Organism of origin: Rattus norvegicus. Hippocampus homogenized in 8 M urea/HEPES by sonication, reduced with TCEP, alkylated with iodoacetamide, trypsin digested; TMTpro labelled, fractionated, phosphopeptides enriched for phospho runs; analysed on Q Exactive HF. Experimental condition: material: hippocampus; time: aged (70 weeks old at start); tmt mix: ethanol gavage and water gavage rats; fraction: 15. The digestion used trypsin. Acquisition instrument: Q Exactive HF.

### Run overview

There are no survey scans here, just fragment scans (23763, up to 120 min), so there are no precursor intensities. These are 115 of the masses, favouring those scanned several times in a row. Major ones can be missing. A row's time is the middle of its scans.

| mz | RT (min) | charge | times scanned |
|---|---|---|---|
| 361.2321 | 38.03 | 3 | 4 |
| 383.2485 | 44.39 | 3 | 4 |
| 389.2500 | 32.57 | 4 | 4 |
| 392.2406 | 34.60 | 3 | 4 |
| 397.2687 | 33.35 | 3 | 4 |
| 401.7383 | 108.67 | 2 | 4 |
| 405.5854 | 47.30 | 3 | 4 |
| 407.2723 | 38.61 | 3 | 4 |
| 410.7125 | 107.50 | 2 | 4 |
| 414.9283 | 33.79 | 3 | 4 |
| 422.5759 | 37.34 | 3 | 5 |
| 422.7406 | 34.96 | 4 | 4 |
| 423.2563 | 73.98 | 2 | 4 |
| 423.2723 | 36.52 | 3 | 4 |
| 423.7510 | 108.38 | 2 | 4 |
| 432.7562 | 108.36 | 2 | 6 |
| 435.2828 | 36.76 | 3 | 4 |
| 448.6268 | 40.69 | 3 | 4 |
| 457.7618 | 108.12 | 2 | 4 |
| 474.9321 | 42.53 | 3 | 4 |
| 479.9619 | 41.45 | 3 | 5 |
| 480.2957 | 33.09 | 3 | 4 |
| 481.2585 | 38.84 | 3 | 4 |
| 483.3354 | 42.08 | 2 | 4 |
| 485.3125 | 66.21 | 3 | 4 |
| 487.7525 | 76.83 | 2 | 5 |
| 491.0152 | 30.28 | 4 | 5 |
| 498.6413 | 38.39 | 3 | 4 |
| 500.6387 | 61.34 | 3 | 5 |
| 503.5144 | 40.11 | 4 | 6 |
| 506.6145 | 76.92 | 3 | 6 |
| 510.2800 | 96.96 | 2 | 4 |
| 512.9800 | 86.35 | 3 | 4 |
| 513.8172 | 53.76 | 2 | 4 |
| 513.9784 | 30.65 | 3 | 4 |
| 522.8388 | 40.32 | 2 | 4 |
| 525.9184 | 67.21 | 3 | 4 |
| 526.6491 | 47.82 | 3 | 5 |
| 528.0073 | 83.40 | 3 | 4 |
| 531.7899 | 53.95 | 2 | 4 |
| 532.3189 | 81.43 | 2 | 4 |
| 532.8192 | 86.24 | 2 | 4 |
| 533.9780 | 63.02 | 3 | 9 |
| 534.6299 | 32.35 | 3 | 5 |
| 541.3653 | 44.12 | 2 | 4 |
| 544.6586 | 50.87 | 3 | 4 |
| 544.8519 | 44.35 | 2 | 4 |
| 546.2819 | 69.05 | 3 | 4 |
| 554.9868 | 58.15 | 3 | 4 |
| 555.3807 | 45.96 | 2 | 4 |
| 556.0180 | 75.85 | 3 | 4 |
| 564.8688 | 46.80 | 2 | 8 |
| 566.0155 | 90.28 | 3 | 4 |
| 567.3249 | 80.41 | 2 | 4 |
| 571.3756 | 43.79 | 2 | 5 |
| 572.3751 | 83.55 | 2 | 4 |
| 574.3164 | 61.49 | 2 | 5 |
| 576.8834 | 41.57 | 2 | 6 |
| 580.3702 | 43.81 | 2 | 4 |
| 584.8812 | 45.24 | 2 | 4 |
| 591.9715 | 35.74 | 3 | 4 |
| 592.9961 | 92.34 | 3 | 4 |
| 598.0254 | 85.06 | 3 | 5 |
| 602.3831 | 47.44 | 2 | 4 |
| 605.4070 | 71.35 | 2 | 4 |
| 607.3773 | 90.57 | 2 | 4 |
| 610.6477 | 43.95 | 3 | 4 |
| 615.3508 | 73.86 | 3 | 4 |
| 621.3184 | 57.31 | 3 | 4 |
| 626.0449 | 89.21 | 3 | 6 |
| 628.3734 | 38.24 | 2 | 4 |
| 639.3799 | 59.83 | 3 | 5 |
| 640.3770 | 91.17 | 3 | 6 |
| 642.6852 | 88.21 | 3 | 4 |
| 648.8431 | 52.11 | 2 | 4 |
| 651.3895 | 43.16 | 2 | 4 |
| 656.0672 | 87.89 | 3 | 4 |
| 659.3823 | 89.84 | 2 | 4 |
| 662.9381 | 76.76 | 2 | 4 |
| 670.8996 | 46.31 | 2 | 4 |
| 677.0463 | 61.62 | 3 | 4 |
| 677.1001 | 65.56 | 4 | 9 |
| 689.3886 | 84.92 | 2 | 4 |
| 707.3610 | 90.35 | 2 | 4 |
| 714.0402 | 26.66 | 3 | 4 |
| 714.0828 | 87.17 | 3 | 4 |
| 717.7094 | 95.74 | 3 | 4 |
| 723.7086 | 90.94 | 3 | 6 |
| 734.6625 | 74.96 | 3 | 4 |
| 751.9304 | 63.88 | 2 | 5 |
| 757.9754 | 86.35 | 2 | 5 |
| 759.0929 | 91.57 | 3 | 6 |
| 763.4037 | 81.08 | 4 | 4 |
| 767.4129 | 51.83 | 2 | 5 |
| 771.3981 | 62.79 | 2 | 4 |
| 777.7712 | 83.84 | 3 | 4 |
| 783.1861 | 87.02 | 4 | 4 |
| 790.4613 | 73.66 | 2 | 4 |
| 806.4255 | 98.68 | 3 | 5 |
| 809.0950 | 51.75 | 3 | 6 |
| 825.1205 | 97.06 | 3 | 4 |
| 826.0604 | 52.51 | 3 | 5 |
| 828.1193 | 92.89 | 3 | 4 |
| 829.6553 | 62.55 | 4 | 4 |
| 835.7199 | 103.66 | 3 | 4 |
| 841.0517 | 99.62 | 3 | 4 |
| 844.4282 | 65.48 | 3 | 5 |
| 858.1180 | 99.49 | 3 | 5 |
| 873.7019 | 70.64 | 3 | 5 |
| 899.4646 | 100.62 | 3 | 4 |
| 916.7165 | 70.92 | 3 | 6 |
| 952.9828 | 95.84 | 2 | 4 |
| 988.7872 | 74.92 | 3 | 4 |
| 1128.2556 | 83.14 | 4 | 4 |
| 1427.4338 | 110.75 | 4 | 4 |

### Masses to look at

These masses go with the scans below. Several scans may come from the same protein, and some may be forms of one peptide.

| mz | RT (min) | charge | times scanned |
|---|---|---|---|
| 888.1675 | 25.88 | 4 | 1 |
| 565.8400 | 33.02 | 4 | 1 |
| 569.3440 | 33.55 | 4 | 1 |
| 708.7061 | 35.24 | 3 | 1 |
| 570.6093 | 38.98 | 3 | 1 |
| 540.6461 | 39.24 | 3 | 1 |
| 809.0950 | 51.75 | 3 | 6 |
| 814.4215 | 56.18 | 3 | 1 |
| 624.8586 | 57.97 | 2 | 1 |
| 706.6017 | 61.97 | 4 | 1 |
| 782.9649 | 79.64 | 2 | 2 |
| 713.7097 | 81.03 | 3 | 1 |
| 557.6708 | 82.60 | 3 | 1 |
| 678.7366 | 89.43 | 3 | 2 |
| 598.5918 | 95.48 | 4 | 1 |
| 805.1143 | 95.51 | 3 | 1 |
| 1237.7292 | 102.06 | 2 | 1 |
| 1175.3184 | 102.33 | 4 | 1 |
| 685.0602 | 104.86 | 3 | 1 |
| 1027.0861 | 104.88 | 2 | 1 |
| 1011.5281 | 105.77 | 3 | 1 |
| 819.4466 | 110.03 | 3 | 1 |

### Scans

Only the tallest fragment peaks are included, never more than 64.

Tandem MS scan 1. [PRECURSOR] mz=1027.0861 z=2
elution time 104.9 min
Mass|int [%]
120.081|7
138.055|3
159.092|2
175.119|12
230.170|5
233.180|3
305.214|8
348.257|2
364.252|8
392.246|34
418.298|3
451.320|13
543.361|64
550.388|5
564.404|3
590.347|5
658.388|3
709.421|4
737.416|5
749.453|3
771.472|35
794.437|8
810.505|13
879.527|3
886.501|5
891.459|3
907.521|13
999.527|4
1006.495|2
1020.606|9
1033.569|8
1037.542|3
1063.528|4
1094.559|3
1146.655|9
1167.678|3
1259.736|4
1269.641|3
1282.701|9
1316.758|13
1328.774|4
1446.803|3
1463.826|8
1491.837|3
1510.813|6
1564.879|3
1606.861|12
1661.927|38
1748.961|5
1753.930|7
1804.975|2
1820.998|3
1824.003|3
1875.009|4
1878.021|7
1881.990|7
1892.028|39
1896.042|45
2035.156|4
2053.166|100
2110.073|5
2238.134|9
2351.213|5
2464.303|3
Explained peaks: 175.119 [y1 +R], 543.361 [y5], 658.388 [y6 +D], 771.472 [y7 +I], 886.501 [y8 +D], 1033.569 [y9 +F], 1146.655 [y10 +L], 1259.736 [y11 +L], 1316.758 [y12 +G], 1463.826 [y13 +F], 1564.879 [y14 +T], 1661.927 [y15 +P], 392.246 [b1 +(tmtpro)-S], 590.347 [b3 +PT], 737.416 [b4 +F], 794.437 [b5 +G], 907.521 [b6 +L], 1020.606 [b7 +L], 1167.678 [b8 +F], 1282.701 [b9 +D], 1510.813 [b11 +ID], 1446.803 [y13-NH3], 364.252 [a1], 709.421 [a4], 879.527 [a6], 2053.166 [parent], 120.081 [imm(F)], 305.214 [intact tag]
Sequences that fit:
1. (tmtpro)-SPTFGLLFDIDGVLVR (99%)
Source protein: Haloacid dehalogenase like hydrolase domain containing 5 (Hdhd5, D3ZQB6)

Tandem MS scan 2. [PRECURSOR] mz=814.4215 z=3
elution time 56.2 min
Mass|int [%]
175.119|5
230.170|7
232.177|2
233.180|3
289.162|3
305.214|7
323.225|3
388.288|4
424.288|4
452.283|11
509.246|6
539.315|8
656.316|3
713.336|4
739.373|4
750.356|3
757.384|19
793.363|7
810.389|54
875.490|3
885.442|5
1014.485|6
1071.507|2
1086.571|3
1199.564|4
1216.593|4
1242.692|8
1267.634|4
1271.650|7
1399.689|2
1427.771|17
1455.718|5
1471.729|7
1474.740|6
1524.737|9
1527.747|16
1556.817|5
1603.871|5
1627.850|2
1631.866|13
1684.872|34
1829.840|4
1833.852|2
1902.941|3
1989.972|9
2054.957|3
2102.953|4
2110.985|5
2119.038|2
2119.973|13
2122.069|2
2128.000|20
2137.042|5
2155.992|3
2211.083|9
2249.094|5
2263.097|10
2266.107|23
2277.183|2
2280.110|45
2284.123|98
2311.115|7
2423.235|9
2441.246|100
Explained peaks: 175.119 [y1 +R], 289.162 [y3 +GG], 509.246 [y5 +GY], 656.316 [y6 +F], 713.336 [y7 +G], 810.389 [y8 +P], 1242.692 [y9 +K(tmtpro)], 1427.771 [y11 +GQ], 1556.817 [y12 +E], 1627.850 [y13 +A], 1684.872 [y14 +G], 1902.941 [y15 +W(diox)], 1989.972 [y16 +S], 452.283 [b1 +(tmtpro)-F], 539.315 [b2 +S], 757.384 [b3 +W(diox)], 885.442 [b5 +GA], 1014.485 [b6 +E], 1071.507 [b7 +G], 1199.564 [b8 +Q], 1631.866 [b9 +K(tmtpro)], 793.363 [y8-NH3], 739.373 [b3-H2O], 424.288 [a1], 1603.871 [a9], 2441.246 [parent], 305.214 [intact tag]
Sequences that fit:
1. (tmtpro)-FSW(diox)GAEGQK(tmtpro)PGFGYGGR (90%)
Source protein: Myelin basic protein (Mbp, P02688)

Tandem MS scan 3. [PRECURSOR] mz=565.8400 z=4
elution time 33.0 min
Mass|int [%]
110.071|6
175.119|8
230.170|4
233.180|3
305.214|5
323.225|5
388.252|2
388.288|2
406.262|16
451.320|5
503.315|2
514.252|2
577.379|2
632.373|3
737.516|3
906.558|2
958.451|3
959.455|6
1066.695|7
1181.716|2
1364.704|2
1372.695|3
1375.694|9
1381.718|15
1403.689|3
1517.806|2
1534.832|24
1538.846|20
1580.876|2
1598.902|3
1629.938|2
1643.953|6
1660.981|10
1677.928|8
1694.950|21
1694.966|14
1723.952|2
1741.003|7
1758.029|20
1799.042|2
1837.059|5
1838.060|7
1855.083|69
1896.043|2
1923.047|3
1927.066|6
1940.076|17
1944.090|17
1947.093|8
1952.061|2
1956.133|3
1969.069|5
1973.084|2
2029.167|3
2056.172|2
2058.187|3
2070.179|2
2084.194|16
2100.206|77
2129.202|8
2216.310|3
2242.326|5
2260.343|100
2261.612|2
Explained peaks: 175.119 [y1 +R], 632.373 [y6], 1660.981 [y13], 1758.029 [y14 +P], 1855.083 [y15 +P], 406.262 [b1 +(tmtpro)-T], 503.315 [b2 +P], 1643.953 [y13-NH3], 1741.003 [y14-NH3], 1837.059 [y15-H2O], 1838.060 [y15-NH3], 2260.343 [parent], 305.214 [intact tag]
Sequences that fit:
1. (tmtpro)-TPPPSQGK(tmtpro)GR(me)GLSLSR (35%)
Source protein: Myelin basic protein (Mbp, P02688), if the peptide is right

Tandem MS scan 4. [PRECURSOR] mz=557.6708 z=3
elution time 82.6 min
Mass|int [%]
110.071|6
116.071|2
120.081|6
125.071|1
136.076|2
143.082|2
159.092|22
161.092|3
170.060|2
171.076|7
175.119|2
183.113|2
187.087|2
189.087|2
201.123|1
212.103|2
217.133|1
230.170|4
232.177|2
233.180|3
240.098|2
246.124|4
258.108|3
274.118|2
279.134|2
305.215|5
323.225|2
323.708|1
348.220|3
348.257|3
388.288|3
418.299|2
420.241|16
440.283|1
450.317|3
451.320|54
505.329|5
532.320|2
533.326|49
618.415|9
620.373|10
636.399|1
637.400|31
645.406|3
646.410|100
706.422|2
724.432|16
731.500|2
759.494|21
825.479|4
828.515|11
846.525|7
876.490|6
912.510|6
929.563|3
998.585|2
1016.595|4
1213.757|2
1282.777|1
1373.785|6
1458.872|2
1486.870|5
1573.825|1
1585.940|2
Explained peaks: 451.320 [y1 +K(tmtpro)], 637.400 [y2 +W], 724.432 [y3 +S], 825.479 [y4 +T], 912.510 [y5 +S], 420.241 [b1 +(tmtpro)-D], 533.326 [b2 +L], 646.410 [b3 +L], 759.494 [b4 +I], 846.525 [b5 +S], 620.373 [y2-NH3], 706.422 [y3-H2O], 828.515 [b5-H2O], 929.563 [b6-H2O], 1016.595 [b7-H2O], 505.329 [a2], 618.415 [a3], 731.500 [a4], 161.092 [internal ST-CO], 171.076 [internal ST-H2O], 183.113 [internal IS-H2O], 189.087 [internal ST], 201.123 [internal IS], 246.124 [internal SW-CO], 274.118 [internal SW], 159.092 [imm(W)], 305.215 [intact tag]
Sequences that fit:
1. (tmtpro)-DLLISTSWK(tmtpro) (99%)
Source protein: Ferroptosis suppressor protein 1 (Aifm2, D4AA14)

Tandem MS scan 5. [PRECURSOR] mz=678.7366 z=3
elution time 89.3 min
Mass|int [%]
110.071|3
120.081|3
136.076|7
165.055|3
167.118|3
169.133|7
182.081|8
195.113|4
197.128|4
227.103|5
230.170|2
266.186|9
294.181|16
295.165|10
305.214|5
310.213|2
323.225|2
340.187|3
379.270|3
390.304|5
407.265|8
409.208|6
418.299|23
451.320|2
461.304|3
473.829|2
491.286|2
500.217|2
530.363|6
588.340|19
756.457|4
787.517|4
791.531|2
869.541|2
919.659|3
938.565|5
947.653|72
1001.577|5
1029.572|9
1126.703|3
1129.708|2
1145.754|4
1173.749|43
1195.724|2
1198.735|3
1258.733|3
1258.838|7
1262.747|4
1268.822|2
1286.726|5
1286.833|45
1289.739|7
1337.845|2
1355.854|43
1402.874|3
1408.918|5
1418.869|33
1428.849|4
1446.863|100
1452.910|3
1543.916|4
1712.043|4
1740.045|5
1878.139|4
Explained peaks: 182.081 [y1 +Y], 295.165 [y2 +L], 491.286 [y4 +PV], 588.340 [y5 +P], 418.299 [b1 +(tmtpro)-L], 947.653 [b3 +PK(tmtpro)], 1173.749 [b5 +PE], 1286.833 [b6 +L], 1446.863 [b7 +C(cam)], 1543.916 [b8 +P], 1740.045 [b10 +PV], 1268.822 [b6-H2O], 1428.849 [b7-H2O], 390.304 [a1], 919.659 [a3], 1145.754 [a5], 1258.838 [a6], 1418.869 [a7], 1712.043 [a10], 167.118 [internal PP-CO], 169.133 [internal PV-CO], 195.113 [internal PP], 197.128 [internal PV], 227.103 [internal PE], 294.181 [internal PPV], 310.213 [internal PVL], 340.187 [internal PEL], 407.265 [internal PPVL], 500.217 [internal PELC(cam)], 530.363 [internal PK(tmtpro)], 756.457 [internal PK(tmtpro)PE], 869.541 [internal PK(tmtpro)PEL], 1029.572 [internal PK(tmtpro)PELC(cam)], 136.076 [imm(Y)], 305.214 [intact tag]
Sequences that fit:
1. (tmtpro)-LPK(tmtpro)PELC(cam)PPVLY (99%)
Source protein: Protein-tyrosine kinase 2-beta (Ptk2b, P70600)

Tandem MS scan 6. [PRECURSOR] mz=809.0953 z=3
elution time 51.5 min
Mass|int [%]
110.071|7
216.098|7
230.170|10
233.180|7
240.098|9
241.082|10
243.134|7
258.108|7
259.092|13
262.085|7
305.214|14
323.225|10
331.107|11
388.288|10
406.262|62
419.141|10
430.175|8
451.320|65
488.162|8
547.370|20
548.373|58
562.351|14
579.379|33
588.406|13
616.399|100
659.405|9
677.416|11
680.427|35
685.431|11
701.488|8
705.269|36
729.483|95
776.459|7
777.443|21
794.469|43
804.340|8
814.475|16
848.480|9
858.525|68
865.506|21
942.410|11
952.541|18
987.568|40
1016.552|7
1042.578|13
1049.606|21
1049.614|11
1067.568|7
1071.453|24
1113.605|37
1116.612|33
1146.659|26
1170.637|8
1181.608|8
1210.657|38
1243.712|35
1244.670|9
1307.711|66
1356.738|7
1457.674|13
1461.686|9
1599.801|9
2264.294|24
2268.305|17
Explained peaks: 451.320 [y1 +K(tmtpro)], 579.379 [y2 +Q], 680.427 [y3 +T], 794.469 [y4 +N], 865.506 [y5 +A], 952.541 [y6 +S], 1067.568 [y7 +N(deam)], 1181.608 [y8 +N], 406.262 [b1 +(tmtpro)-T], 616.399 [b3 +PI], 729.483 [b4 +I], 858.525 [b5 +E], 987.568 [b6 +E], 1116.612 [b7 +E], 1244.670 [b8 +Q], 562.351 [y2-NH3], 776.459 [y4-H2O], 777.443 [y4-NH3], 848.480 [y5-NH3], 588.406 [a3], 701.488 [a4], 216.098 [internal NT], 240.098 [internal EQ-H2O], 241.082 [internal EE-H2O], 243.134 [internal IE], 258.108 [internal EQ], 259.092 [internal EE], 305.214 [intact tag]
Sequences that fit:
1. (tmtpro)-TPIIEEEQNN(deam)SANTQK(tmtpro) (90%)
2. (tmtpro)-TPIIEEEQN(deam)NSANTQK(tmtpro) (10%)
The doubt is over which residue is modified.
Source protein: Oxidation resistance protein 1 (Oxr1, A0A8I6A1T7)

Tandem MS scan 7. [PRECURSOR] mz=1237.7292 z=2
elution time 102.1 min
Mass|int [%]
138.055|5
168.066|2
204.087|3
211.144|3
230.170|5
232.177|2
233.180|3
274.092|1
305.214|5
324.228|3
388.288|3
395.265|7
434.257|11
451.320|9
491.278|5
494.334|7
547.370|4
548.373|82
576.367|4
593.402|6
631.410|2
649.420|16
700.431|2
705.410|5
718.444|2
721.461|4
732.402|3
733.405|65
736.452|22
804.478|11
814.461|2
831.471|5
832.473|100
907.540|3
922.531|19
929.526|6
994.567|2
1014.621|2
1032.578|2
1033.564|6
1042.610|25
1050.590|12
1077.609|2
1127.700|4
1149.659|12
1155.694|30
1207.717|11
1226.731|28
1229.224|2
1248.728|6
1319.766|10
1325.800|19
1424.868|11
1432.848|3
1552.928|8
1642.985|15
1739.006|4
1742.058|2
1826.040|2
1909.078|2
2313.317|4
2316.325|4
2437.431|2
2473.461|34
Explained peaks: 451.320 [y1 +K(tmtpro)], 548.373 [y2 +P], 649.420 [y3 +T], 736.452 [y4 +S], 922.531 [y5 +W], 1050.590 [y6 +Q], 1149.659 [y7 +V], 1248.728 [y8 +V], 1319.766 [y9 +A], 1432.848 [y10 +I], 1642.985 [y12 +PL], 1742.058 [y13 +V], 434.257 [b1 +(tmtpro)-E], 491.278 [b2 +G], 733.405 [b4 +LE], 832.473 [b5 +V], 929.526 [b6 +P], 1042.610 [b7 +L], 1155.694 [b8 +I], 1226.731 [b9 +A], 1325.800 [b10 +V], 1424.868 [b11 +V], 1552.928 [b12 +Q], 1739.006 [b13 +W], 1826.040 [b14 +S], 631.410 [y3-H2O], 718.444 [y4-H2O], 1032.578 [y6-H2O], 1033.564 [y6-NH3], 814.461 [b5-H2O], 1909.078 [b15-H2O], 576.367 [a3], 705.410 [a4], 804.478 [a5], 1014.621 [a7], 1127.700 [a8], 1229.224 [parent-NH3++], 211.144 [internal PL], 324.228 [internal PLI], 395.265 [internal PLIA], 494.334 [internal PLIAV], 593.402 [internal PLIAVV], 305.214 [intact tag]
Sequences that fit:
1. (tmtpro)-EGLEVPLIAVVQWSTPK(tmtpro) (99%)
Source protein: Trafficking protein particle complex subunit 14 (Trappc14, A0A0G2KAX2)

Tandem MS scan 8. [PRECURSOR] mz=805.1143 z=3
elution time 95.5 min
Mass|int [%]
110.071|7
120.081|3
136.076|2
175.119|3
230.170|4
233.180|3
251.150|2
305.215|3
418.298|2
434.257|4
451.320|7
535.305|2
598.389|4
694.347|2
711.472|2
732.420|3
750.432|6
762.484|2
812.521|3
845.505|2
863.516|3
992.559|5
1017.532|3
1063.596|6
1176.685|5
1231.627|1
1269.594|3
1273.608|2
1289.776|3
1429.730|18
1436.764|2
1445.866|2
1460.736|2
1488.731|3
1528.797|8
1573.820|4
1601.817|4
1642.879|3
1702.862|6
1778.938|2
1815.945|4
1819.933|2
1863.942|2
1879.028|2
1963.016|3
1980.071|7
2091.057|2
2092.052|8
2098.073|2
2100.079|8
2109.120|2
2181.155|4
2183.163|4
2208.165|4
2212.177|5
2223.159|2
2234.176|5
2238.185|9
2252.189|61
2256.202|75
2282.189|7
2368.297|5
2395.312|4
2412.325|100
Explained peaks: no ion series assigned
Sequences that fit: not identified

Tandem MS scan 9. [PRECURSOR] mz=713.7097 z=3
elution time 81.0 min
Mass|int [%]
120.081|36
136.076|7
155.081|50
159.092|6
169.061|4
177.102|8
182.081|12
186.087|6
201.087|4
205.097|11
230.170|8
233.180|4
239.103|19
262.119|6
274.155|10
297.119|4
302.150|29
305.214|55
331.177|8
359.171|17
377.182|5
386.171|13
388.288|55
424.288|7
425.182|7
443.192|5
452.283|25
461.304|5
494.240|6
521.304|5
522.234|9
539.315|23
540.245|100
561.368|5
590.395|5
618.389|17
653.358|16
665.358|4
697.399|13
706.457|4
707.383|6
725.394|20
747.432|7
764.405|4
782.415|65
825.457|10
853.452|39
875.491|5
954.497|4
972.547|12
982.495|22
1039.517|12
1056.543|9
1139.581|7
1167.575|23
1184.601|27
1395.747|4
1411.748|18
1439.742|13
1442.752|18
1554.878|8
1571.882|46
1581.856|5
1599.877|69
Explained peaks: 182.081 [y1 +Y], 239.103 [y2 +G], 386.171 [y3 +F], 443.192 [y4 +G], 540.245 [y5 +P], 972.547 [y6 +K(tmtpro)], 452.283 [b1 +(tmtpro)-F], 539.315 [b2 +S], 725.394 [b3 +W], 782.415 [b4 +G], 853.452 [b5 +A], 982.495 [b6 +E], 1039.517 [b7 +G], 1167.575 [b8 +Q], 1599.877 [b9 +K(tmtpro)], 425.182 [y4-H2O], 521.304 [b2-H2O], 707.383 [b3-H2O], 764.405 [b4-H2O], 1581.856 [b9-H2O], 424.288 [a1], 697.399 [a3], 825.457 [a5], 954.497 [a6], 1139.581 [a8], 1571.882 [a9], 155.081 [internal PG], 177.102 [internal GF-CO], 186.087 [internal GQ], 201.087 [internal AE], 205.097 [internal GF], 262.119 [internal GFG], 302.150 [internal PGF], 359.171 [internal PGFG], 561.368 [internal QK(tmtpro)], 618.389 [internal GQK(tmtpro)], 747.432 [internal EGQK(tmtpro)], 120.081 [imm(F)], 136.076 [imm(Y)], 159.092 [imm(W)], 305.214 [intact tag]
Sequences that fit:
1. (tmtpro)-FSWGAEGQK(tmtpro)PGFGY (99%)
Source protein: Myelin basic protein (Mbp, P02688)

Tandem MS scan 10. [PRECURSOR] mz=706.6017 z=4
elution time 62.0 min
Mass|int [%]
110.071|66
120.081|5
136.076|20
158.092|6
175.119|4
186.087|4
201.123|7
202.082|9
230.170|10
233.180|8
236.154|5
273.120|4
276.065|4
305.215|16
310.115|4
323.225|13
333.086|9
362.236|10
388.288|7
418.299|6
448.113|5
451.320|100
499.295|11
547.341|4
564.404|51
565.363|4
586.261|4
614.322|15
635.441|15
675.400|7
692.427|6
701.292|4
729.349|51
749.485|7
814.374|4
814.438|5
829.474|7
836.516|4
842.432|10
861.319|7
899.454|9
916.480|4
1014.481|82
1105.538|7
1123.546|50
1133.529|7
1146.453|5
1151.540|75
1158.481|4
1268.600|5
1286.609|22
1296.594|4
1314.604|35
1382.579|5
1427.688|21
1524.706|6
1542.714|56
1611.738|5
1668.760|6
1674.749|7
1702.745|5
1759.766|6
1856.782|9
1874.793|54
Explained peaks: 451.320 [y1 +K(tmtpro)], 564.404 [y2 +L], 635.441 [y3 +A], 749.485 [y4 +N], 836.516 [y5 +S], 1105.538 [y17++], 362.236 [b1 +(tmtpro)-G], 499.295 [b2 +H], 614.322 [b3 +D], 729.349 [b4 +D], 842.432 [b5 +L], 899.454 [b6 +G], 1014.481 [b7 +D], 1151.540 [b8 +H], 1314.604 [b9 +Y], 1427.688 [b10 +L], 1542.714 [b11 +D], 1702.745 [b12 +C(cam)], 1759.766 [b13 +G], 1874.793 [b14 +D], 1133.529 [b8-H2O], 1296.594 [b9-H2O], 1524.706 [b11-H2O], 1856.782 [b14-H2O], 814.438 [a5], 1123.546 [a8], 1286.609 [a9], 1674.749 [a12], 158.092 [internal NA-CO], 186.087 [internal NA], 201.123 [internal LS], 202.082 [internal SN], 273.120 [internal SNA], 276.065 [internal DC(cam)], 310.115 [internal GDH], 333.086 [internal DC(cam)G], 448.113 [internal DC(cam)GD], 110.071 [imm(H)], 136.076 [imm(Y)], 305.215 [intact tag]
Sequences that fit:
1. (tmtpro)-GHDDLGDHYLDC(cam)GDLSNALK(tmtpro) (99%)
Source protein: COP9 signalosome complex subunit 1 (Gps1, P97834)

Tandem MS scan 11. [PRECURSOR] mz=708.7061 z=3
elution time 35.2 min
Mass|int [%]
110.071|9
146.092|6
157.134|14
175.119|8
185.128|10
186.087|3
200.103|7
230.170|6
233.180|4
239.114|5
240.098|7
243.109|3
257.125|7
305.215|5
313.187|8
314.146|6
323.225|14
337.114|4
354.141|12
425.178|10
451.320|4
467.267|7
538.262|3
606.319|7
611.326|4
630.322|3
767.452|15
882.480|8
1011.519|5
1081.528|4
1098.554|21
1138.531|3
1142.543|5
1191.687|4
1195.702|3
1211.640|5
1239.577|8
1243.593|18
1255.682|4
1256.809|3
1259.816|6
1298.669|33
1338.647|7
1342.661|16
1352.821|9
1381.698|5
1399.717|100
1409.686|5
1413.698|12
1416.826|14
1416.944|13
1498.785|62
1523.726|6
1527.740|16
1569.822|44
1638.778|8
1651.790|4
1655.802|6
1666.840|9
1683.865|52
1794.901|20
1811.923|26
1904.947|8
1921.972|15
Explained peaks: 175.119 [y1 +R], 767.452 [y3 +C(cam)K(tmtpro)], 882.480 [y4 +D], 1011.519 [y5 +E], 1098.554 [y6 +S], 1211.640 [y7 +L], 606.319 [y7++], 1298.669 [y8 +S], 1399.717 [y9 +T], 1498.785 [y10 +V], 1569.822 [y11 +A], 1683.865 [y12 +N], 1811.923 [y13 +Q], 185.128 [b2 +LA], 313.187 [b3 +Q], 1081.528 [y6-NH3], 1381.698 [y9-H2O], 1666.840 [y12-NH3], 1794.901 [y13-NH3], 1921.972 [y14-H2O], 538.262 [b5-NH3], 157.134 [a2], 186.087 [internal NA], 200.103 [internal AQ], 243.109 [internal QN], 257.125 [internal QQ], 314.146 [internal QNA], 305.215 [intact tag]
Sequences that fit:
1. LAQQNAVTSLSEDC(cam)K(tmtpro)R (99%)
Source protein: Protein-tyrosine kinase 2-beta (Ptk2b, P70600)

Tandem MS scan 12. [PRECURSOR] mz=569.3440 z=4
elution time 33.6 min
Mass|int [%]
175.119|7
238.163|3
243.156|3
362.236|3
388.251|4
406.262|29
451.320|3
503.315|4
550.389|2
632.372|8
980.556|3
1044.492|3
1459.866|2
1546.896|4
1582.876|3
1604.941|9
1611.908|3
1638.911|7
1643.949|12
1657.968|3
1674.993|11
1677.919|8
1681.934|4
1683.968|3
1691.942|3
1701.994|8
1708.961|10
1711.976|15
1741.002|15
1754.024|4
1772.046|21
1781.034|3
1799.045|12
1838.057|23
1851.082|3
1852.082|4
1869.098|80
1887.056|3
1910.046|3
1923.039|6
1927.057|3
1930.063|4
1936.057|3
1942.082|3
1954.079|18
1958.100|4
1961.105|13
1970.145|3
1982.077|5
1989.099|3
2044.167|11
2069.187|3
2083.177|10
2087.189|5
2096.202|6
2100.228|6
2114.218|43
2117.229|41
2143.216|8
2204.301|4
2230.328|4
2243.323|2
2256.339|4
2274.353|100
Explained peaks: 175.119 [y1 +R], 632.372 [y6], 1674.993 [y13], 1772.046 [y14 +P], 1869.098 [y15 +P], 406.262 [b1 +(tmtpro)-T], 503.315 [b2 +P], 2100.228 [b15], 1657.968 [y13-NH3], 1754.024 [y14-H2O], 1851.082 [y15-H2O], 1852.082 [y15-NH3], 2274.353 [parent]
Sequences that fit:
1. (tmtpro)-TPPPSQGK(tmtpro)GR(me2)GLSLSR (35%)
Source protein: Myelin basic protein (Mbp, P02688), if the peptide is right

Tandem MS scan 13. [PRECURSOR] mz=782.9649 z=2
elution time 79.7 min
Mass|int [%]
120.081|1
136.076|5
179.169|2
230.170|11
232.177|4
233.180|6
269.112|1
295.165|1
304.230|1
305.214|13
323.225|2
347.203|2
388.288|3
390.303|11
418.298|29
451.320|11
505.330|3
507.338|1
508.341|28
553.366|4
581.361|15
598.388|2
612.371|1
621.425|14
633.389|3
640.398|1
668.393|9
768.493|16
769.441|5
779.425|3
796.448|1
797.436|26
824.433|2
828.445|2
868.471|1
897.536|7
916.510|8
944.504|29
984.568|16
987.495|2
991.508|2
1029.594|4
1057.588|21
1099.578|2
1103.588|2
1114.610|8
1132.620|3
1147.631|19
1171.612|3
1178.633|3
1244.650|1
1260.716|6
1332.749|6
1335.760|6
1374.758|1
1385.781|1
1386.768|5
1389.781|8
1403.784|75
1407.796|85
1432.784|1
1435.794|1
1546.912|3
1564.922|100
Explained peaks: 451.320 [y1 +K(tmtpro)], 508.341 [y2 +G], 621.425 [y3 +L], 768.493 [y4 +F], 897.536 [y5 +E], 984.568 [y6 +S], 1147.631 [y7 +Y], 418.298 [b1 +(tmtpro)-L], 581.361 [b2 +Y], 668.393 [b3 +S], 797.436 [b4 +E], 944.504 [b5 +F], 1057.588 [b6 +L], 1114.610 [b7 +G], 779.425 [b4-H2O], 390.303 [a1], 553.366 [a2], 640.398 [a3], 769.441 [a4], 916.510 [a5], 1029.594 [a6], 1564.922 [parent], 120.081 [imm(F)], 136.076 [imm(Y)], 305.214 [intact tag]
Sequences that fit:
1. (tmtpro)-LYSEFLGK(tmtpro) (90%)
2. (tmtpro)-IYSEFLGK(tmtpro) (5%)
The I/L forms fit the peaks equally well.
Source protein: Glutathione S-transferase Mu 1 (Gstm1, P04905) (or a close relative)

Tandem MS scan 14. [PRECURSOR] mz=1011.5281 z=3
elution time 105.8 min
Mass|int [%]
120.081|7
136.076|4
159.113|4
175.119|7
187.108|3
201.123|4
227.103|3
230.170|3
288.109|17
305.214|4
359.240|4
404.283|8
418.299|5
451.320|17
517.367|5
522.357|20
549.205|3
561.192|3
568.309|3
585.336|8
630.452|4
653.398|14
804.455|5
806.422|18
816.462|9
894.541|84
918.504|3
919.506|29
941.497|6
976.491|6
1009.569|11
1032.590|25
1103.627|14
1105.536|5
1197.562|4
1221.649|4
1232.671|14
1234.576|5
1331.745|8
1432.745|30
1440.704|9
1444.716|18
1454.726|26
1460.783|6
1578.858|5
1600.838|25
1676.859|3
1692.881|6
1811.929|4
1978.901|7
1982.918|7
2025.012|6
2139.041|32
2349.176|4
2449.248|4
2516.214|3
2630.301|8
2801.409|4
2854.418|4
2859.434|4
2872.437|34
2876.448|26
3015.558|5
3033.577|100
Explained peaks: 175.119 [y1 +R], 359.240 [y3 +IA], 585.336 [y5 +PE], 894.541 [y8 +PLV], 1009.569 [y9 +D], 1221.649 [y11 +PD], 1432.745 [y13 +PN], 2516.214 [y22], 404.283 [b1 +(tmtpro)-V], 517.367 [b2 +L], 630.452 [b3 +L], 1600.838 [b11], 1811.929 [b13 +PN], 2139.041 [b16 +PDD], 2349.176 [b18 +PL], 568.309 [y5-NH3], 305.214 [intact tag]
Sequences that fit:
1. (tmtpro)-VLLSIC(cam)SLLC(cam)DPNPDDPLVPEIAR with a sodium ion in place of a proton (+21.982 Da); the site is not settled (40%)
Source protein: Ubiquitin-conjugating enzyme E2 D2 (Ube2d2, P62839) (or a close relative), if the peptide is right

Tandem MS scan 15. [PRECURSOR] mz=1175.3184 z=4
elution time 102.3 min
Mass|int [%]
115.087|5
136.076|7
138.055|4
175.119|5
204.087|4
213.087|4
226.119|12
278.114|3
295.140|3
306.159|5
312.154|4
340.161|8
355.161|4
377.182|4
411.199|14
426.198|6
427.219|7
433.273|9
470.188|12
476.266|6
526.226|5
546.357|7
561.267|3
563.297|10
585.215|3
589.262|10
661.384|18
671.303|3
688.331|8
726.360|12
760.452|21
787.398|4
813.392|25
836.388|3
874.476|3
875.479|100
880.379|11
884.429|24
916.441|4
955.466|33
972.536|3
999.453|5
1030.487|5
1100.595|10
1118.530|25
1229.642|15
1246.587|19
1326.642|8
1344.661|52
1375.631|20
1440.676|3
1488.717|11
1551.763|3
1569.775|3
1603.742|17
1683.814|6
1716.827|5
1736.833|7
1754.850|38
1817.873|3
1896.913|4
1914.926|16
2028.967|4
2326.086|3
Explained peaks: 175.119 [y1 +R], 306.159 [y2 +M], 476.266 [y4 +GL], 563.297 [y5 +S], 726.360 [y6 +Y], 813.392 [y7 +S], 884.429 [y8 +A], 955.466 [y9 +A], 1118.530 [y10 +Y], 1246.587 [y11 +Q], 1375.631 [y12 +E], 1488.717 [y13 +L], 1603.742 [y14 +D], 1716.827 [y15 +L], 1817.873 [y16 +T], 1914.926 [y17 +P], 2028.967 [y18 +N], 433.273 [b1 +(tmtpro)-Q], 546.357 [b2 +I], 661.384 [b3 +D], 760.452 [b4 +V], 875.479 [b5 +D], 972.536 [b6 +P], 1100.595 [b7 +Q], 1229.642 [b8 +E], 1344.661 [b9 +D], 1569.775 [b11 +PQ], 1683.814 [b12 +N], 1754.850 [b13 +A], 1896.913 [y17-H2O], 1326.642 [b9-H2O], 1551.763 [b11-H2O], 1736.833 [b13-H2O], 2326.086 [b18-NH3], 213.087 [internal DP], 226.119 [internal PQ], 278.114 [internal NY], 312.154 [internal VDP], 340.161 [internal PQN], 355.161 [internal PQE], 377.182 [internal VNY], 411.199 [internal PQNA], 426.198 [internal PDVN], 427.219 [internal PTLD], 470.188 [internal DPQE], 589.262 [internal PDVNY], 688.331 [internal PDVNYV], 136.076 [imm(Y)]
Sequences that fit:
1. (tmtpro)-QIDVDPQEDPQNAPDVNYVVENPTLDLEQYAASYSGLMR (99%)
Source protein: COP9 signalosome complex subunit 1 (Gps1, P97834)

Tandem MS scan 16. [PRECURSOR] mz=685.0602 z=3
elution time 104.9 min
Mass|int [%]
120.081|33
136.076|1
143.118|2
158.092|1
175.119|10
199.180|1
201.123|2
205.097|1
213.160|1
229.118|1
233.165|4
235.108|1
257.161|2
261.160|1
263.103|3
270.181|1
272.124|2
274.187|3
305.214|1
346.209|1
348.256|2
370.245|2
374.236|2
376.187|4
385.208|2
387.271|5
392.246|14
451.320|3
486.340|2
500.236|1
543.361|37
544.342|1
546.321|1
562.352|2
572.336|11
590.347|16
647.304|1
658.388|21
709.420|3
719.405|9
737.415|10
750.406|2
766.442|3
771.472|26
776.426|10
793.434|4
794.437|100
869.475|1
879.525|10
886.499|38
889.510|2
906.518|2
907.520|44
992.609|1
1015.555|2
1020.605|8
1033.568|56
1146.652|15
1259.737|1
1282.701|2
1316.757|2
The same neutral mass as scan 1, in a different charge state and at about the same time. Recurring here: that scan's y5, y6, y7, y8, y9, y10, y11 and y12.
Explained peaks: 175.119 [y1 +R], 274.187 [y2 +V], 387.271 [y3 +L], 486.340 [y4 +V], 543.361 [y5 +G], 658.388 [y6 +D], 771.472 [y7 +I], 886.499 [y8 +D], 1033.568 [y9 +F], 1146.652 [y10 +L], 1259.737 [y11 +L], 1316.757 [y12 +G], 392.246 [b1 +(tmtpro)-S], 590.347 [b3 +PT], 737.415 [b4 +F], 794.437 [b5 +G], 907.520 [b6 +L], 1020.605 [b7 +L], 1282.701 [b9 +FD], 158.092 [y1-NH3], 257.161 [y2-NH3], 370.245 [y3-NH3], 869.475 [y8-NH3], 1015.555 [y9-H2O], 572.336 [b3-H2O], 719.405 [b4-H2O], 776.426 [b5-H2O], 889.510 [b6-H2O], 562.352 [a3], 709.420 [a4], 766.442 [a5], 879.525 [a6], 992.609 [a7], 201.123 [internal DI-CO], 205.097 [internal FG], 213.160 [internal VL], 229.118 [internal DI], 233.165 [internal LF-CO], 235.108 [internal FD-CO], 261.160 [internal LF], 263.103 [internal FD], 270.181 [internal GVL], 272.124 [internal DGV], 376.187 [internal LFD], 385.208 [internal IDGV], 120.081 [imm(F)], 305.214 [intact tag]
Sequences that fit:
1. (tmtpro)-SPTFGLLFDIDGVLVR (99%)
Source protein: Haloacid dehalogenase like hydrolase domain containing 5 (Hdhd5, D3ZQB6)

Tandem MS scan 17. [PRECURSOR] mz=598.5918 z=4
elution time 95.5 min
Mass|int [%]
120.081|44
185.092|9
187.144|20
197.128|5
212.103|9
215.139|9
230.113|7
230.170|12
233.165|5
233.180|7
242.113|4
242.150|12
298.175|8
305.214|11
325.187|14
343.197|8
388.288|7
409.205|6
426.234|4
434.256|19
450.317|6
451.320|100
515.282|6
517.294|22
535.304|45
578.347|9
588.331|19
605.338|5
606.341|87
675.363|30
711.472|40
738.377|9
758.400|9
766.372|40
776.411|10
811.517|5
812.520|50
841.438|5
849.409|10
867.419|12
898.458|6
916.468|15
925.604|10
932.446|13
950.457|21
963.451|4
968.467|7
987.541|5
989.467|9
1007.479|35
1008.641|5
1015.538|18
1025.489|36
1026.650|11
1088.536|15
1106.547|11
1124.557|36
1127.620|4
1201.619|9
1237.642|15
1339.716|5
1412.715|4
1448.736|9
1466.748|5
Explained peaks: 451.320 [y1 +K(tmtpro)], 711.472 [y3 +LF], 812.520 [y4 +T], 925.604 [y5 +L], 1026.650 [y6 +T], 434.256 [b1 +(tmtpro)-E], 535.304 [b2 +T], 606.341 [b3 +A], 766.372 [b4 +C(cam)], 867.419 [b5 +T], 968.467 [b6 +T], 1025.489 [b7 +G], 1124.557 [b8 +V], 1237.642 [b9 +L], 1466.748 [b11 +QT], 1008.641 [y6-H2O], 517.294 [b2-H2O], 588.331 [b3-H2O], 849.409 [b5-H2O], 950.457 [b6-H2O], 1007.479 [b7-H2O], 1106.547 [b8-H2O], 1448.736 [b11-H2O], 578.347 [a3], 738.377 [a4], 187.144 [internal TL-CO], 197.128 [internal TL-H2O], 212.103 [internal QT-H2O], 215.139 [internal TL], 230.113 [internal QT], 242.150 [internal LQ], 325.187 [internal LQT-H2O], 343.197 [internal LQT], 120.081 [imm(F)], 305.214 [intact tag]
Sequences that fit:
1. (tmtpro)-ETAC(cam)TTGVLQTLTLFK(tmtpro) (99%)
Source protein: Aspartyl aminopeptidase (Dnpep, A6JW17)

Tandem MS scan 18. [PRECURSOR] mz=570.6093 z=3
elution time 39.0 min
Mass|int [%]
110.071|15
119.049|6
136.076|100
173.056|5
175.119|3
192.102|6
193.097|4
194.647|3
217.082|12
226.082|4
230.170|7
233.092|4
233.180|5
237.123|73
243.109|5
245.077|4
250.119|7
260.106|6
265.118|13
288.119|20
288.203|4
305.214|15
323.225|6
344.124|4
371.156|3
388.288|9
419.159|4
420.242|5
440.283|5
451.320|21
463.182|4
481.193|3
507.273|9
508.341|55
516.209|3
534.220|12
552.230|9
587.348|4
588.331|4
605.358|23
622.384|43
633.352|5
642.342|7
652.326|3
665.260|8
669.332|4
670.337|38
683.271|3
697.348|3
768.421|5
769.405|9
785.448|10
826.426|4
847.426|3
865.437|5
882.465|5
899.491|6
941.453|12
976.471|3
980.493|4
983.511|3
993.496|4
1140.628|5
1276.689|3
Explained peaks: 451.320 [y1 +K(tmtpro)], 508.341 [y2 +G], 622.384 [y3 +N], 785.448 [y4 +Y], 899.491 [y5 +N], 265.118 [b2 +TY], 481.193 [b4 +TD], 552.230 [b5 +A], 683.271 [b6 +M], 605.358 [y3-NH3], 768.421 [y4-NH3], 882.465 [y5-NH3], 463.182 [b4-H2O], 534.220 [b5-H2O], 665.260 [b6-H2O], 237.123 [a2], 217.082 [internal TD], 243.109 [internal QN], 260.106 [internal MQ], 288.119 [internal TDA], 419.159 [internal TDAM], 136.076 [imm(Y)], 305.214 [intact tag]
Sequences that fit:
1. TYTDAMQNYNGK(tmtpro) (99%)
Source protein: Tetraspanin (Tspan7, A0A9K3Y7X8)

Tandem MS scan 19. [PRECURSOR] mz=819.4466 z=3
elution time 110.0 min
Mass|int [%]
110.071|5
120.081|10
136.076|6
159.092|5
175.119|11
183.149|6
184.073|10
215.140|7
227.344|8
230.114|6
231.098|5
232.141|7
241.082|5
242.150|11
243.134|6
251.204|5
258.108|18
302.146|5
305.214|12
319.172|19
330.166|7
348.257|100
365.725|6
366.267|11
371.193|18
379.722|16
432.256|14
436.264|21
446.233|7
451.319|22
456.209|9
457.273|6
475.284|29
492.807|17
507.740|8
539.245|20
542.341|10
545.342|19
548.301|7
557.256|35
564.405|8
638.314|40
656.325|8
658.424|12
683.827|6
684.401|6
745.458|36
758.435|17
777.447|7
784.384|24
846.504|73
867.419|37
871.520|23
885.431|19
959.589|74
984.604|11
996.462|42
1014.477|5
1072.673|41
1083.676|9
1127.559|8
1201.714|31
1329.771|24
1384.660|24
Explained peaks: 175.119 [y1 +R], 232.141 [y2 +G], 319.172 [y3 +S], 432.256 [y4 +L], 545.342 [y5 +L], 658.424 [y6 +I], 745.458 [y7 +S], 846.504 [y8 +T], 959.589 [y9 +I], 1072.673 [y10 +I], 1201.714 [y11 +E], 1329.771 [y12 +Q], 456.209 [b1 +(tmtpro)-C(triox)], 557.256 [b2 +T], 656.325 [b3 +V], 784.384 [b4 +Q], 885.431 [b5 +T], 1014.477 [b6 +E], 1127.559 [b7 +I], 1384.660 [b9 +QE], 302.146 [y3-NH3], 777.447 [y14-H2O++], 539.245 [b2-H2O], 638.314 [b3-H2O], 867.419 [b5-H2O], 996.462 [b6-H2O], 215.140 [internal IT], 230.114 [internal QT], 231.098 [internal TE], 242.150 [internal IQ], 243.134 [internal EI], 258.108 [internal QE], 371.193 [internal EIQ], 305.214 [intact tag]
Sequences that fit:
1. (tmtpro)-C(triox)TVQTEIQEIITSILLSGR (90%)
Source protein: Protein-tyrosine kinase 2-beta (Ptk2b, P70600)

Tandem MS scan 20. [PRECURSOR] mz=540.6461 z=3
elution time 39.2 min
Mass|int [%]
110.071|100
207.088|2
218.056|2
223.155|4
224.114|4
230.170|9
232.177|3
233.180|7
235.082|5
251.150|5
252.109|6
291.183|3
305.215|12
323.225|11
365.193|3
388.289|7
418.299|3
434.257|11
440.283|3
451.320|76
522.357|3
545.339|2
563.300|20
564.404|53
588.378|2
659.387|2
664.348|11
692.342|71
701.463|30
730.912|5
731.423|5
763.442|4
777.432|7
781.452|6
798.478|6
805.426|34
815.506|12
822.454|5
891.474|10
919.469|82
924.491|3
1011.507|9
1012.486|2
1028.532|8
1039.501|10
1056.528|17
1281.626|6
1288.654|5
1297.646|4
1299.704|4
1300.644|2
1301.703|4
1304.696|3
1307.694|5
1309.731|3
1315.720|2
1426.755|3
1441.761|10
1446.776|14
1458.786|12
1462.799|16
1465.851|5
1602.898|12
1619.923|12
Explained peaks: 451.320 [y1 +K(tmtpro)], 564.404 [y2 +L], 701.463 [y3 +H], 815.506 [y4 +N], 434.257 [b1 +(tmtpro)-E], 563.300 [b2 +E], 692.342 [b3 +E], 805.426 [b4 +I], 919.469 [b5 +N], 1056.528 [b6 +H], 798.478 [y4-NH3], 1039.501 [b6-NH3], 664.348 [a3], 777.432 [a4], 891.474 [a5], 1028.532 [a6], 1619.923 [parent], 223.155 [internal HL-CO], 224.114 [internal NH-CO], 251.150 [internal HL], 252.109 [internal NH], 365.193 [internal INH], 110.071 [imm(H)], 305.215 [intact tag]
Sequences that fit:
1. (tmtpro)-EEEINHLK(tmtpro) (99%)
Source protein: Thyroid hormone receptor interactor 11 (Trip11, A0A8I5ZKA2)

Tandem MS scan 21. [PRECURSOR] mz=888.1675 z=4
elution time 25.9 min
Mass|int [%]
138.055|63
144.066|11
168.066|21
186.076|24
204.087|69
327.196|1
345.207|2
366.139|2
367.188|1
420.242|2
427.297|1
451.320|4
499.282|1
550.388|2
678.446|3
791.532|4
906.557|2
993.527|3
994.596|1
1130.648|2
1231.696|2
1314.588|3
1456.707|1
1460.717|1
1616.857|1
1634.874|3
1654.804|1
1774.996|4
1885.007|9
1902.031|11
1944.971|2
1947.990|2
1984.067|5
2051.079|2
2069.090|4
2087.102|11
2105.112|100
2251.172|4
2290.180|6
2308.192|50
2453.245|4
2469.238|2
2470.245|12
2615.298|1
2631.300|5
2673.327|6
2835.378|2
Explained peaks: 451.320 [y1 +K(tmtpro)], 550.388 [y2 +V], 678.446 [y3 +Q], 791.532 [y4 +I], 906.557 [y5 +D], 1130.648 [y7 +HS], 1231.696 [y8 +T], 420.242 [b1 +(tmtpro)-D], 138.055 [HexNAc fragment oxonium], 144.066 [HexNAc fragment oxonium], 168.066 [HexNAc-2H2O oxonium], 186.076 [HexNAc-H2O oxonium], 204.087 [HexNAc oxonium], 366.139 [HexHexNAc oxonium], 1902.031 [Y0], 2105.112 [Y1], 2251.172 [Y1+Fuc], 2308.192 [Y2], 2470.245 [Y3]
Sequences that fit:
1. (tmtpro)-DN(HexNAc5Hex3Fuc1)HTHSDIQVK(tmtpro) (90%)
Source protein: 5'-3' exonuclease PLD3 (Pld3, Q5FVH2)

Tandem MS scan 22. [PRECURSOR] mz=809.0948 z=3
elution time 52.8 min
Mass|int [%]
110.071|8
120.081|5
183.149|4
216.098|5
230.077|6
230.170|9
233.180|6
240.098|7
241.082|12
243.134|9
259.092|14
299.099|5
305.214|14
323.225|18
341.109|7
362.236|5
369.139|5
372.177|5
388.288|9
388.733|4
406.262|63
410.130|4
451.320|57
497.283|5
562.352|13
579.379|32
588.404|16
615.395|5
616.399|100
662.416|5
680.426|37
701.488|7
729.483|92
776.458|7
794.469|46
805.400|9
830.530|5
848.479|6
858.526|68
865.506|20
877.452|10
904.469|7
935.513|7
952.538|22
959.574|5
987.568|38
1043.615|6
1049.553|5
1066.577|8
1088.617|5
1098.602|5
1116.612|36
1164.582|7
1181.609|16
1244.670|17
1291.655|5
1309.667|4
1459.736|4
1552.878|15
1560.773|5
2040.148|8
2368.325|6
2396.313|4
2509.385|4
Same precursor as scan 6. A modification may sit on another residue here, which would move the fragments between the two sites. Recurring here: that scan's b8, y1, y2, y3, y4, y5, y6 and y8.
Explained peaks: 451.320 [y1 +K(tmtpro)], 579.379 [y2 +Q], 680.426 [y3 +T], 794.469 [y4 +N], 865.506 [y5 +A], 952.538 [y6 +S], 1066.577 [y7 +N], 1181.609 [y8 +N(deam)], 1309.667 [y9 +Q], 406.262 [b1 +(tmtpro)-T], 616.399 [b3 +PI], 729.483 [b4 +I], 858.526 [b5 +E], 987.568 [b6 +E], 1116.612 [b7 +E], 1244.670 [b8 +Q], 1560.773 [b11 +N(deam)NS], 562.352 [y2-NH3], 662.416 [y3-H2O], 776.458 [y4-H2O], 388.733 [y4-H2O++], 848.479 [y5-NH3], 935.513 [y6-NH3], 1049.553 [y7-NH3], 1164.582 [y8-NH3], 1291.655 [y9-H2O], 1098.602 [b7-H2O], 588.404 [a3], 701.488 [a4], 830.530 [a5], 959.574 [a6], 1088.617 [a7], 216.098 [internal NT], 230.077 [internal N(deam)N], 241.082 [internal EE-H2O], 243.134 [internal IE], 259.092 [internal EE], 372.177 [internal IEE], 305.214 [intact tag]
Sequences that fit:
1. (tmtpro)-TPIIEEEQN(deam)NSANTQK(tmtpro) (85%)
2. (tmtpro)-TPIIEEEQNN(deam)SANTQK(tmtpro) (15%)
The doubt is over which residue is modified.
Source protein: Oxidation resistance protein 1 (Oxr1, A0A8I6A1T7)

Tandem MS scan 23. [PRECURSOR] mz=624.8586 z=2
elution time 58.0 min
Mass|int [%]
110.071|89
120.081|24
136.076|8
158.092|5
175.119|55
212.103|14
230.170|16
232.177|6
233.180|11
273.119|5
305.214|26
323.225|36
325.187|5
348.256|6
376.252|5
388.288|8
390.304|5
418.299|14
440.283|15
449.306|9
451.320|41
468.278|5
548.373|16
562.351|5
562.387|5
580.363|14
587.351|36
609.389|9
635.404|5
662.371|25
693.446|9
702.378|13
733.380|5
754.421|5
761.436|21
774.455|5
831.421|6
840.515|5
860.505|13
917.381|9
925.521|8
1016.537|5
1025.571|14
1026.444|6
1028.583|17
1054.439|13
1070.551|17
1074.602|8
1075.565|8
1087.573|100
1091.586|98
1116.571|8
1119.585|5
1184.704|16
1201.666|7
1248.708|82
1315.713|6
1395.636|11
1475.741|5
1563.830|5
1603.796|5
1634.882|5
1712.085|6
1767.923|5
Explained peaks: 175.119 [y1 +R], 587.351 [y5], 702.378 [y6 +D], 831.421 [y7 +E], 418.299 [b1 +(tmtpro)-L], 662.371 [b3 +ED], 761.436 [b4 +V], 860.505 [b5 +V], 1074.602 [b7 +VD], 158.092 [y1-NH3], 273.119 [y2-NH3], 390.304 [a1], 1248.708 [parent], 305.214 [intact tag]
Sequences that fit:
1. (tmtpro)-LEDVVVDR (99%)
Source protein: Tyrosine-protein kinase Mer (Mertk, P57097)

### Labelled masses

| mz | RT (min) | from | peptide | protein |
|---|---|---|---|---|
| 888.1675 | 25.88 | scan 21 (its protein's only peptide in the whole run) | (tmtpro)-DN(HexNAc5Hex3Fuc1)HTHSDIQVK(tmtpro) | Pld3 (rests on one peptide) |
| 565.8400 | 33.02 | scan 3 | (tmtpro)-TPPPSQGK(tmtpro)GR(me)GLSLSR (only a guess) | Mbp, if the peptide is right |
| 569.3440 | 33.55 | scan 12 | (tmtpro)-TPPPSQGK(tmtpro)GR(me2)GLSLSR (only a guess) | Mbp, if the peptide is right |
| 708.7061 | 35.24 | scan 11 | LAQQNAVTSLSEDC(cam)K(tmtpro)R | Ptk2b |
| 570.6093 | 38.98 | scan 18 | TYTDAMQNYNGK(tmtpro) | Tspan7 |
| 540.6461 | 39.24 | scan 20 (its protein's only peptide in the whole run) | (tmtpro)-EEEINHLK(tmtpro) | Trip11 (rests on one peptide) |
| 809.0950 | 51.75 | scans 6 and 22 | (tmtpro)-TPIIEEEQNN(deam)SANTQK(tmtpro) (site uncertain) | Oxr1 |
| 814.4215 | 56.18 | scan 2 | (tmtpro)-FSW(diox)GAEGQK(tmtpro)PGFGYGGR | Mbp |
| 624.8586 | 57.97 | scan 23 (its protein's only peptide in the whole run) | (tmtpro)-LEDVVVDR | Mertk (rests on one peptide) |
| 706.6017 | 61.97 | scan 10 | (tmtpro)-GHDDLGDHYLDC(cam)GDLSNALK(tmtpro) | Gps1 |
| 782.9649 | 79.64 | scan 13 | (tmtpro)-LYSEFLGK(tmtpro) | Gstm1 (or a close relative) |
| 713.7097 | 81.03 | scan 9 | (tmtpro)-FSWGAEGQK(tmtpro)PGFGY | Mbp |
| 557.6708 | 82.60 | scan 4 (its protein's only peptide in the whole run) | (tmtpro)-DLLISTSWK(tmtpro) | Aifm2 (rests on one peptide) |
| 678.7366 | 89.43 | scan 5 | (tmtpro)-LPK(tmtpro)PELC(cam)PPVLY | Ptk2b |
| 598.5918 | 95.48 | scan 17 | (tmtpro)-ETAC(cam)TTGVLQTLTLFK(tmtpro) | Dnpep |
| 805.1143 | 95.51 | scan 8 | unassigned | - |
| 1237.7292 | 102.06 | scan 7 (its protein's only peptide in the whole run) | (tmtpro)-EGLEVPLIAVVQWSTPK(tmtpro) | Trappc14 (rests on one peptide) |
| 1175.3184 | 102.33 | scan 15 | (tmtpro)-QIDVDPQEDPQNAPDVNYVVENPTLDLEQYAASYSGLMR | Gps1 |
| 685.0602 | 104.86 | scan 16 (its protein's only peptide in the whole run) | (tmtpro)-SPTFGLLFDIDGVLVR | Hdhd5 (rests on one peptide) |
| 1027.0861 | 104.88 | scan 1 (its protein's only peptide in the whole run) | (tmtpro)-SPTFGLLFDIDGVLVR | Hdhd5 (rests on one peptide) |
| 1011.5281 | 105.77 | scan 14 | (tmtpro)-VLLSIC(cam)SLLC(cam)DPNPDDPLVPEIAR with a sodium ion in place of a proton (+21.982 Da); the site is not settled (only a guess) | Ube2d2 (or a close relative), if the peptide is right |
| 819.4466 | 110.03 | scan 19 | (tmtpro)-C(triox)TVQTEIQEIITSILLSGR | Ptk2b |

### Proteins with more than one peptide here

- Scans 2 and 9: 2 peptides of Myelin basic protein (Mbp, P02688). These scans cover residues 138-154 of its 195 residues. Scans 3 and 12 may belong here too.
- Scans 5, 11 and 19: 3 peptides of Protein-tyrosine kinase 2-beta (Ptk2b, P70600). These scans cover residues 61-79, 644-655 and 959-974 of its 1009 residues.
- Scans 10 and 15: 2 peptides of COP9 signalosome complex subunit 1 (Gps1, P97834). These scans cover residues 2-40 and 144-163 of its 471 residues.